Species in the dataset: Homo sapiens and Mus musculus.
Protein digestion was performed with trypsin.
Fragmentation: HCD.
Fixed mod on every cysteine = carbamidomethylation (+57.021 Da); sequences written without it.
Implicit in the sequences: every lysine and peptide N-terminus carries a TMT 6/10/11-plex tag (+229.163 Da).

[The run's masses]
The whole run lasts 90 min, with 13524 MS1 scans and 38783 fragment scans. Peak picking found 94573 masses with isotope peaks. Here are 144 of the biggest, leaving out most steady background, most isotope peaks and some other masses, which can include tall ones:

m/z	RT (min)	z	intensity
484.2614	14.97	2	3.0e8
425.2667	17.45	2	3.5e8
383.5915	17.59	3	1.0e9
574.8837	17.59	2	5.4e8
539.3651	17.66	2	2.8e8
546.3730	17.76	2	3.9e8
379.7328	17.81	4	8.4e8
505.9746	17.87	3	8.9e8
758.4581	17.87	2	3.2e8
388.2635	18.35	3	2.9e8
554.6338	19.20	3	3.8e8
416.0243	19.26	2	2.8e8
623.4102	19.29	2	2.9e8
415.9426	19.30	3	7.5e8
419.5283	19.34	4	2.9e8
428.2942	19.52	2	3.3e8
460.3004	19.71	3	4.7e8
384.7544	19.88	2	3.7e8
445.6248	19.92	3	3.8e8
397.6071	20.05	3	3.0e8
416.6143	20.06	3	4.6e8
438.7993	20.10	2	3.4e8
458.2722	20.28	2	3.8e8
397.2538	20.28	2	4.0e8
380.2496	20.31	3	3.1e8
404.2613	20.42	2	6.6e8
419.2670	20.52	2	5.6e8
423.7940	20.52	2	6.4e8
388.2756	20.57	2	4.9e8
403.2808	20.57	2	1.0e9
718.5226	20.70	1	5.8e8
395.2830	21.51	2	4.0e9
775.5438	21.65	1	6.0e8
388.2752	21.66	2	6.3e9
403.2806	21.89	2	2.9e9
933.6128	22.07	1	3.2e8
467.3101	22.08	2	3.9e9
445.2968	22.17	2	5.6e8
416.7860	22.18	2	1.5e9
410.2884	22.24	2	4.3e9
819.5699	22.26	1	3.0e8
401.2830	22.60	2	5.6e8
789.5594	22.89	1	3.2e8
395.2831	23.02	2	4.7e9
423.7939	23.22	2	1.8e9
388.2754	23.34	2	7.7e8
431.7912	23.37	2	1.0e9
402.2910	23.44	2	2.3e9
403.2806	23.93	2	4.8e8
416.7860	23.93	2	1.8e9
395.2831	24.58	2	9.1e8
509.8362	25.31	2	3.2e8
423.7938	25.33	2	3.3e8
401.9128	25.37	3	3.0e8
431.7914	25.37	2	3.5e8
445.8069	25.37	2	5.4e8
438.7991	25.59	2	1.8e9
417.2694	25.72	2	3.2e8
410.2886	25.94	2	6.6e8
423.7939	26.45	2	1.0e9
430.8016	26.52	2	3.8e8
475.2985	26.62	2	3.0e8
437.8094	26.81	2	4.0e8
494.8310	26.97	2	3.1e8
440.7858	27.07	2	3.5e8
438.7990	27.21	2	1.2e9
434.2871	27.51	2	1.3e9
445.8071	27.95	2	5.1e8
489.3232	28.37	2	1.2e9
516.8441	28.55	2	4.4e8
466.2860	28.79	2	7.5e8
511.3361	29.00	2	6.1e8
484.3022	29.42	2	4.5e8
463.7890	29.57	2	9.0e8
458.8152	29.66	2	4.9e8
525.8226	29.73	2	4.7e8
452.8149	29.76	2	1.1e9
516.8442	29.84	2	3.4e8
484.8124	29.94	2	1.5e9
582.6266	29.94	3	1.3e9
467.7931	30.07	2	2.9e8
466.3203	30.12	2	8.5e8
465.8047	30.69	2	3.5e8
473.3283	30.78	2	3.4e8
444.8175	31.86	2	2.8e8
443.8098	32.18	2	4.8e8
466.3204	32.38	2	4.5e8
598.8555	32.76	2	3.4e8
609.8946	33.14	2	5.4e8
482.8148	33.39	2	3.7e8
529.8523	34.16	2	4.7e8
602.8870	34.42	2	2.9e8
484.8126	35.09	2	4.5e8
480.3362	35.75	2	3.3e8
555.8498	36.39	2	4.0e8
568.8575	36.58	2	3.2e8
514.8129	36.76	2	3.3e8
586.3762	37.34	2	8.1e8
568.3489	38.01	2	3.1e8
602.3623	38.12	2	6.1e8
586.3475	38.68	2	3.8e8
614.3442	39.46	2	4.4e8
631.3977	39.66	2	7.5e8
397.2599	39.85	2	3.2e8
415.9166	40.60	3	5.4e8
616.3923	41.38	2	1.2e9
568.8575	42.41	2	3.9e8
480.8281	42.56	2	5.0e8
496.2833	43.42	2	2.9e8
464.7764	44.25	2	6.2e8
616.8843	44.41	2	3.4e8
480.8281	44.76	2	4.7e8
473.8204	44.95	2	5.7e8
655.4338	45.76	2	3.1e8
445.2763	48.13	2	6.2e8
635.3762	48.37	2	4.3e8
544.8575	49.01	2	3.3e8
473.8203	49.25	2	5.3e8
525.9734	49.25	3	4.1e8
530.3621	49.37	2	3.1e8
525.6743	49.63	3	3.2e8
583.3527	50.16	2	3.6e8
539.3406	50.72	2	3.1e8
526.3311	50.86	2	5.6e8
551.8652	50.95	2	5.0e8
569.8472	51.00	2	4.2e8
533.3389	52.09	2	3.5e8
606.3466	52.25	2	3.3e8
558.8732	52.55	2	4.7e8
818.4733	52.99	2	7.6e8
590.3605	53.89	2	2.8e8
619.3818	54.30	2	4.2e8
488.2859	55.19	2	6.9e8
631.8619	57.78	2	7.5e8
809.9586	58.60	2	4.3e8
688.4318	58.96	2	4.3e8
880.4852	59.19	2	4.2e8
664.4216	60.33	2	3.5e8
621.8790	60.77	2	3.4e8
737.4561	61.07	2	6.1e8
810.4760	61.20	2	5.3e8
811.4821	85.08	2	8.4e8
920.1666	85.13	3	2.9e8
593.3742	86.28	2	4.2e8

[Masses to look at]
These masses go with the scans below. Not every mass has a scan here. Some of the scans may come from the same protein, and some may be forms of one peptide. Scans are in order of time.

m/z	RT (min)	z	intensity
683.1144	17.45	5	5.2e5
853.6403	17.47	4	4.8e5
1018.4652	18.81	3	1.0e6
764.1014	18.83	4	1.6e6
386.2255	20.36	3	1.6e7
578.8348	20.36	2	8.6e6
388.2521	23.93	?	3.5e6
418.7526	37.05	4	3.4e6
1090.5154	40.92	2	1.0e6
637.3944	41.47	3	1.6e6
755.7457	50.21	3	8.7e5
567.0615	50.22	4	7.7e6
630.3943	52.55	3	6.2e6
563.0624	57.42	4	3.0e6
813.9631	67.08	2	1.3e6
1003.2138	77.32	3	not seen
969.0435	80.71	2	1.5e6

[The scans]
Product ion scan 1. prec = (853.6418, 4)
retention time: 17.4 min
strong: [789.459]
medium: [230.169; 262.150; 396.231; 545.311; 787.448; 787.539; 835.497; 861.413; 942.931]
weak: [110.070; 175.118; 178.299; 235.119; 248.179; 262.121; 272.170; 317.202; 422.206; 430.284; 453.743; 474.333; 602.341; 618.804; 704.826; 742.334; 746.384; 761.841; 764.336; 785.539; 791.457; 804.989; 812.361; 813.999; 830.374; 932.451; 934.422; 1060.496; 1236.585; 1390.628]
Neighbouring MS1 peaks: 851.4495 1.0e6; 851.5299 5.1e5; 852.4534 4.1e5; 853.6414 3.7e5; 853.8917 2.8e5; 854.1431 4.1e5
ID: SLN[Deamidated]GGSDAQESNHPQHNGDSNEDGKDSR - almost certain
From: PC4 and SFRS1-interacting protein (Psip1, Q99JF8)
Fragment assignments: [(110.070, "Imm-H"), (175.118, "y1+"), (230.169, "intact tag"), (235.119, "int. HP"), (262.150, "y2+"), (317.202, "b1+"), (396.231, "y5++"), (430.284, "b2+"), (453.743, "y6++"), (545.311, "b3+"), (602.341, "b4+"), (618.804, "y9++"), (704.826, "y11++"), (746.384, "b6+"), (761.841, "y12++"), (764.336, "b13++"), (791.457, "y5+"), (830.374, "y13++"), (861.413, "b7+"), (932.451, "b8+"), (934.422, "y15-NH3++"), (942.931, "y15++"), (1060.496, "b9+"), (1236.585, "y9+"), (1390.628, "b12+")]

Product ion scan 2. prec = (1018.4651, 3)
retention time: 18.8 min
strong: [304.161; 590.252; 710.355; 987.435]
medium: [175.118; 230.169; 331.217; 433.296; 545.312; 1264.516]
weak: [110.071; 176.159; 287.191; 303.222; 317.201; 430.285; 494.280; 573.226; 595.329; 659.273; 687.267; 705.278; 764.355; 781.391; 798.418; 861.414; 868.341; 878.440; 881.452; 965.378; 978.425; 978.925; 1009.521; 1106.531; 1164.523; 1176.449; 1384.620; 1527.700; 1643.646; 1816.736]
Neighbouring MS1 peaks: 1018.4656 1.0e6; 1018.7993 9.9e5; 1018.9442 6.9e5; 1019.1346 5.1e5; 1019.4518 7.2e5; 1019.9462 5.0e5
Relative to scan 1, the neutral mass is about 358.16 Da lighter. Shared peaks include scan 1's b1+, b2+, b3+ and b7+. Shifted by that mass: that scan's y5+ to 433.296 (y2+ here), y9+ to 878.440 (y6+ here).
ID: SLN[Deamidated]GGSDAQESNHPQHNGDSNEDGK - highly likely
From: PC4 and SFRS1-interacting protein (Psip1, Q99JF8)
Fragment assignments: [(110.071, "Imm-H"), (230.169, "intact tag"), (317.201, "b1+"), (430.285, "b2+"), (433.296, "y2+"), (545.312, "b3+"), (861.414, "b7+"), (878.440, "y6+"), (1164.523, "y9+")]

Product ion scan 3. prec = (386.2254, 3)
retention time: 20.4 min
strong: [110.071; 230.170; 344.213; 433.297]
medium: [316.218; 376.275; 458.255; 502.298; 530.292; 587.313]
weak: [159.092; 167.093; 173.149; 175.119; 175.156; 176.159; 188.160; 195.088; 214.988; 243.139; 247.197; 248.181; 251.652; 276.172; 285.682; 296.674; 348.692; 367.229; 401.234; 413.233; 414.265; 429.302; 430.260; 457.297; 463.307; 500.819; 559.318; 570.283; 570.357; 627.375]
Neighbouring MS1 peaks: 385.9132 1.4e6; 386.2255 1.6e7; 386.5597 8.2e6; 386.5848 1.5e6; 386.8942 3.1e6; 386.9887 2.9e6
ID: GGWGHGK - almost certain
From: Lysine--tRNA ligase (Q3UCQ7)
Fragment assignments: [(110.071, "Imm-H"), (159.092, "Imm-W"), (167.093, "int. GH-CO"), (195.088, "int. GH"), (230.170, "intact tag"), (285.682, "y3++"), (316.218, "a2+"), (344.213, "b2+"), (376.275, "y1+"), (433.297, "y2+"), (502.298, "a3+"), (530.292, "b3+"), (559.318, "a4+"), (570.357, "y3+"), (587.313, "b4+"), (627.375, "y4+")]

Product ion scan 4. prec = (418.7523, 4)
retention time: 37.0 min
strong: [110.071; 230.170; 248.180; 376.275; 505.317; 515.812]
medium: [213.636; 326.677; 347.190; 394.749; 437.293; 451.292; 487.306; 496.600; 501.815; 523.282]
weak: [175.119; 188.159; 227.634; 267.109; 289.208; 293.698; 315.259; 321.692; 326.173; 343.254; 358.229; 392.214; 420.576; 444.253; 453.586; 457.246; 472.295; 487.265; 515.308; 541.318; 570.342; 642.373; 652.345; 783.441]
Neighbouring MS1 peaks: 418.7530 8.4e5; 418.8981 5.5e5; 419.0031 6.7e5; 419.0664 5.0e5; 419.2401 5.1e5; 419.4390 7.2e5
ID: none found

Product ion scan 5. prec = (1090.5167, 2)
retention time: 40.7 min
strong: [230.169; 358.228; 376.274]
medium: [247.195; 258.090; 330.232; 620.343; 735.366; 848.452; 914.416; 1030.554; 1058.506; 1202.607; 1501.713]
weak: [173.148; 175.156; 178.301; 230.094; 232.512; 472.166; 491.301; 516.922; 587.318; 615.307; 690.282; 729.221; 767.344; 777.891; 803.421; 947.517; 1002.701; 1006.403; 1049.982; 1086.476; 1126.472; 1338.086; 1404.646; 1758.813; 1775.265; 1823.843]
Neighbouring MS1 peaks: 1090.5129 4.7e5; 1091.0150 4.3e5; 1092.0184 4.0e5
ID: QPCPSDGDM[Oxidation]VIDEDK - almost certain
From: PC4 and SFRS1-interacting protein (Psip1, Q99JF8)
Fragment assignments: [(230.094, "int. PC-CO"), (230.169, "intact tag"), (258.090, "int. PC"), (330.232, "a1+"), (358.228, "b1+"), (376.274, "y1+"), (472.166, "int. PSDGD"), (491.301, "y2+"), (587.318, "a3+"), (615.307, "b3+"), (620.343, "y3+"), (735.366, "y4+"), (848.452, "y5+"), (914.416, "b6+"), (947.517, "y6+"), (1030.554, "y7-CH4SO+"), (1058.506, "prec-CH4SO++"), (1086.476, "b8+"), (1202.607, "y9-CH4SO+"), (1501.713, "y12-CH4SO+")]

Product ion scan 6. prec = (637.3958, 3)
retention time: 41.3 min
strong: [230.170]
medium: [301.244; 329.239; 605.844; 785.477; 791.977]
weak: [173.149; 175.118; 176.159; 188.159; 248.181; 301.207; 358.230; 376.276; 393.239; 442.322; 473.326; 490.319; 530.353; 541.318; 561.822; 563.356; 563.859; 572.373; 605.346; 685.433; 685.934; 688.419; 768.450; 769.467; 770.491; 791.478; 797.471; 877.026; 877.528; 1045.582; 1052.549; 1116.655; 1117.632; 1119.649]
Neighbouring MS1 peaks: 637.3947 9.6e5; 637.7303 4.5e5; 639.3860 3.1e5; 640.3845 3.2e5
ID: VPDGAVKPPTNK - almost certain
From: PC4 and SFRS1-interacting protein (Psip1, Q99JF8)
Fragment assignments: [(230.170, "intact tag"), (301.244, "a1+"), (329.239, "b1+"), (376.276, "y1+"), (393.239, "y5++"), (490.319, "y2+"), (541.318, "b3+"), (563.356, "b7++"), (563.859, "b7++ isotope"), (685.433, "y9++"), (685.934, "y9++ isotope"), (688.419, "y4+"), (768.450, "b6+"), (785.477, "y5+"), (791.478, "y11++"), (797.471, "int. PDGAVK")]

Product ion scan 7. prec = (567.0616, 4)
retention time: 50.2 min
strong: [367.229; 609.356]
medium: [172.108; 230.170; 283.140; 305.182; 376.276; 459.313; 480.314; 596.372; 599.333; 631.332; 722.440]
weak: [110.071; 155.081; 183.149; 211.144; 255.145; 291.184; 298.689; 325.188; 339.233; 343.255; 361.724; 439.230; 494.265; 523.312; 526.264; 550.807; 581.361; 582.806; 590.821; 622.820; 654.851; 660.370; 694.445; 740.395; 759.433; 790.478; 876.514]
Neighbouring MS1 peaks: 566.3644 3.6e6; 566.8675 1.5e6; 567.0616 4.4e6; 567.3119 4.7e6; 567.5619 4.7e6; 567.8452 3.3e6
ID: HLELPGQPLNNYHM[Oxidation]K - almost certain
From: Protein mab-21-like 2 (Mab21l2, Q8BPP1) (or a close relative)
Fragment assignments: [(110.071, "Imm-H"), (155.081, "int. PG"), (183.149, "int. LP-CO"), (211.144, "int. LP"), (230.170, "intact tag"), (283.140, "int. PGQ"), (305.182, "b3++"), (325.188, "int. PLN"), (339.233, "a1+"), (361.724, "b4++"), (367.229, "b1+"), (376.276, "y1+"), (439.230, "int. PLNN"), (459.313, "y2-CH4SO+"), (480.314, "b2+"), (494.265, "y6-CH4SO++"), (523.312, "y2+"), (526.264, "y6++"), (550.807, "y7-CH4SO++"), (581.361, "a3+"), (582.806, "y7++"), (596.372, "y3-CH4SO+"), (599.333, "y8-CH4SO++"), (609.356, "b3+"), (622.820, "y8-NH3++"), (631.332, "y8++"), (660.370, "y3+"), (694.445, "a4+"), (722.440, "b4+"), (759.433, "y4-CH4SO+"), (876.514, "b6+")]

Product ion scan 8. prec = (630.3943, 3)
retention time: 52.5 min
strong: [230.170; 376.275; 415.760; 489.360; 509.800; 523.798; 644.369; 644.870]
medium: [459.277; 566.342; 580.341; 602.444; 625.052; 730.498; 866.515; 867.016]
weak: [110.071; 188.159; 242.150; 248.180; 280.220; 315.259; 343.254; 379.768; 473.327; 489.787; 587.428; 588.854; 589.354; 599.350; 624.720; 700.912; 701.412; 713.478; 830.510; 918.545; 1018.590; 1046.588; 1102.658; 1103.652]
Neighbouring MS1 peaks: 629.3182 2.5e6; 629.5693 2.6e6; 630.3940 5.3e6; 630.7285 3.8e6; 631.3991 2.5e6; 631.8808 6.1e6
ID: KQDSEIQILK - almost certain
From: Nuclear valosin-containing protein-like (Nvl, Q9DBY8)
Fragment assignments: [(230.170, "intact tag"), (242.150, "int. IQ"), (376.275, "y1+"), (415.760, "b3++"), (459.277, "b4++"), (489.360, "y2+"), (523.798, "b5++"), (580.341, "b6++"), (587.428, "b1+"), (602.444, "y3+"), (624.720, "prec-NH3+++"), (625.052, "prec-NH3+++ isotope"), (644.369, "b7++"), (644.870, "b7++ isotope"), (700.912, "b8++"), (713.478, "y4-NH3+"), (730.498, "y4+"), (830.510, "b3+"), (1018.590, "a5+"), (1046.588, "b5+")]

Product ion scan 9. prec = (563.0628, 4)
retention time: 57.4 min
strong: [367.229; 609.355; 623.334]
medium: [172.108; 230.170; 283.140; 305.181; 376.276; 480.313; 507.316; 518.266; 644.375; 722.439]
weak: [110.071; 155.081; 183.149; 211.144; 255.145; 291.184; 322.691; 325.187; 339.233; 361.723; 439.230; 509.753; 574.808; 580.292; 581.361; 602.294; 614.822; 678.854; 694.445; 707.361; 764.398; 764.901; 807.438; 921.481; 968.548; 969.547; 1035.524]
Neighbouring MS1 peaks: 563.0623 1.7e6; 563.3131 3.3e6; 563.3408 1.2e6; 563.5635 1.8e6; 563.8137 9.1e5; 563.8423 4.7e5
Against scan 7, this peptide measures about 16.00 Da lighter. Shared peaks include scan 7's b1+, b2+, b3+, b3++, b4+, b4++ and y1+. Shifted by that mass, divided by the ion's charge: that scan's y2+ to 507.316, y3+ to 644.375, y6++ to 518.266, y7++ to 574.808, y8++ to 623.334.
ID: HLELPGQPLNNYHMK - almost certain
From: Protein mab-21-like 2 (Mab21l2, Q8BPP1) (or a close relative)
Fragment assignments: [(110.071, "Imm-H"), (155.081, "int. PG"), (183.149, "int. LP-CO"), (211.144, "int. LP"), (230.170, "intact tag"), (283.140, "int. PGQ"), (305.181, "b3++"), (322.691, "y3++"), (325.187, "int. PLN"), (339.233, "a1+"), (361.723, "b4++"), (367.229, "b1+"), (376.276, "y1+"), (439.230, "int. PLNN"), (480.313, "b2+"), (507.316, "y2+"), (509.753, "y6-NH3++"), (518.266, "y6++"), (574.808, "y7++"), (581.361, "a3+"), (602.294, "int. PLNNY"), (609.355, "b3+"), (614.822, "y8-NH3++"), (623.334, "y8++"), (644.375, "y3+"), (678.854, "y9-NH3++"), (694.445, "a4+"), (707.361, "y10-NH3++"), (722.439, "b4+"), (764.398, "y11++"), (764.901, "y11++ isotope"), (807.438, "y4+"), (921.481, "y5+"), (1035.524, "y6+")]

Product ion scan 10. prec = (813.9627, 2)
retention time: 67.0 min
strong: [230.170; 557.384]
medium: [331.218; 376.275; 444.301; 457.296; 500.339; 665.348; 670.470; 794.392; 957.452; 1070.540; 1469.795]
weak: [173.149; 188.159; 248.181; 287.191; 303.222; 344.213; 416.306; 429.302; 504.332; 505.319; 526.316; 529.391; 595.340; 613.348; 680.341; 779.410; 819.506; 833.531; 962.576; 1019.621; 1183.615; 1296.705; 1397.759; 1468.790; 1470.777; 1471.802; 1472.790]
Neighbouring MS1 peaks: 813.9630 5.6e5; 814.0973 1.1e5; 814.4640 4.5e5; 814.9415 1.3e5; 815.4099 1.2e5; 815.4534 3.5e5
ID: TLLLYECEK - almost certain
From: Protein mab-21-like 2 (Mab21l2, Q8BPP1)
Fragment assignments: [(230.170, "intact tag"), (303.222, "a1+"), (331.218, "b1+"), (376.275, "y1+"), (416.306, "a2+"), (444.301, "b2+"), (505.319, "y2+"), (529.391, "a3+"), (557.384, "b3+"), (665.348, "y3+"), (670.470, "b4+"), (794.392, "y4+"), (833.531, "b5+"), (957.452, "y5+"), (962.576, "b6+"), (1070.540, "y6+"), (1183.615, "y7+"), (1296.705, "y8+")]

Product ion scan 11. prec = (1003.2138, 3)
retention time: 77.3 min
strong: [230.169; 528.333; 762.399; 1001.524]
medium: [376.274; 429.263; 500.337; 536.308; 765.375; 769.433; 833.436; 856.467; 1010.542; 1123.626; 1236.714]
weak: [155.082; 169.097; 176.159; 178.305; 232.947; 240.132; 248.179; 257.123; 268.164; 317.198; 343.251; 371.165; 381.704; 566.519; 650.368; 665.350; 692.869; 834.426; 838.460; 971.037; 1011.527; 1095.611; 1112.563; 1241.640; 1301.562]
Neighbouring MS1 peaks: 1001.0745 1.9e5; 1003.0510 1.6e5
ID: AQVPGSSPGLLSLSLNQQPAAPECK - almost certain
From: THO complex subunit 6 homolog (Thoc6, Q5U4D9)
Fragment assignments: [(155.082, "int. PG"), (169.097, "int. PA"), (230.169, "intact tag"), (240.132, "int. PAA"), (257.123, "int. QQ"), (268.164, "int. PGL"), (371.165, "int. NQQ"), (376.274, "y1+"), (381.704, "y4++"), (429.263, "b2+"), (500.337, "a3+"), (528.333, "b3+"), (536.308, "y2+"), (665.350, "y3+"), (762.399, "y4+"), (769.433, "b6+"), (833.436, "y5+"), (834.426, "y13-NH3++"), (838.460, "b7-H2O+"), (856.467, "b7+"), (1001.524, "y7+"), (1010.542, "b9+"), (1112.563, "y8-NH3+"), (1123.626, "b10+"), (1236.714, "b11+")]

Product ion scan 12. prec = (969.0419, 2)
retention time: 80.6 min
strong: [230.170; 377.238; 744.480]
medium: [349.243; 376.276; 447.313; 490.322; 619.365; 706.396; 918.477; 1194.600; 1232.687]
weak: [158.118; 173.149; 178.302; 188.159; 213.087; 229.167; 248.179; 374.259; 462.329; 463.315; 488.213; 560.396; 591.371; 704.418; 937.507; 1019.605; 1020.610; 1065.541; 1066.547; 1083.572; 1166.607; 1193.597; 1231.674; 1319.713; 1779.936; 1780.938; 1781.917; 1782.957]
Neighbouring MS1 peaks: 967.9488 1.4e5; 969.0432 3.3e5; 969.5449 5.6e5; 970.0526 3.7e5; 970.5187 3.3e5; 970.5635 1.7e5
ID: FLESPDFQPSIAK - almost certain
From: Serine/threonine-protein phosphatase 2A 56 kDa regulatory subunit alpha isoform (Ppp2r5a, Q6PD03)
Fragment assignments: [(213.087, "int. PD"), (230.170, "intact tag"), (349.243, "a1+"), (376.276, "y1+"), (377.238, "b1+"), (447.313, "y2+"), (462.329, "a2+"), (488.213, "int. PDFQ"), (490.322, "b2+"), (560.396, "y3+"), (591.371, "a3+"), (619.365, "b3+"), (706.396, "b4+"), (744.480, "y5+"), (918.477, "b6+"), (1019.605, "y7+"), (1065.541, "b7+"), (1066.547, "b7+ isotope"), (1193.597, "b8+")]

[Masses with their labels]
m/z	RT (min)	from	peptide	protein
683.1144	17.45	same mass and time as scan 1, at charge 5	SLN[Deamidated]GGSDAQESNHPQHNGDSNEDGKDSR	Psip1
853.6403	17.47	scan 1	SLN[Deamidated]GGSDAQESNHPQHNGDSNEDGKDSR	Psip1
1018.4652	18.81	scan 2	SLN[Deamidated]GGSDAQESNHPQHNGDSNEDGK	Psip1
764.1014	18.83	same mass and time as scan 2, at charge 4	SLN[Deamidated]GGSDAQESNHPQHNGDSNEDGK	Psip1
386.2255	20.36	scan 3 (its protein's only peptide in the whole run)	GGWGHGK	Lysine--tRNA ligase (Q3UCQ7) (rests on one peptide)
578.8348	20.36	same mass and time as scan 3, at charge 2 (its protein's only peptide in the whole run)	GGWGHGK	Lysine--tRNA ligase (Q3UCQ7) (rests on one peptide)
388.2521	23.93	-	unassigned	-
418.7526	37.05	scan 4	unassigned	-
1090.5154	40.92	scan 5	QPCPSDGDM[Oxidation]VIDEDK	Psip1
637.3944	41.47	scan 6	VPDGAVKPPTNK	Psip1
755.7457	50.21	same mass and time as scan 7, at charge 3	HLELPGQPLNNYHM[Oxidation]K	Mab21l2 (or a close relative)
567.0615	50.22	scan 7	HLELPGQPLNNYHM[Oxidation]K	Mab21l2 (or a close relative)
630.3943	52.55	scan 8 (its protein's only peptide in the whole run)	KQDSEIQILK	Nvl (rests on one peptide)
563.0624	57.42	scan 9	HLELPGQPLNNYHMK	Mab21l2 (or a close relative)
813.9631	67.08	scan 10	TLLLYECEK	Mab21l2
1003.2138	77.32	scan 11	AQVPGSSPGLLSLSLNQQPAAPECK	Thoc6
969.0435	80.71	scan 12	FLESPDFQPSIAK	Ppp2r5a

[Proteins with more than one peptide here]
- Scans 1, 2, 5 and 6: 4 peptides of PC4 and SFRS1-interacting protein (Psip1, Q99JF8). These scans cover residues 28-39, 201-215 and 475-502 of its 528 residues.
- Scans 7, 9 and 10: 2 peptides of Protein mab-21-like 2 (Mab21l2, Q8BPP1). These scans cover residues 261-284 of its 359 residues. 1 of the peptides could also come from a close relative.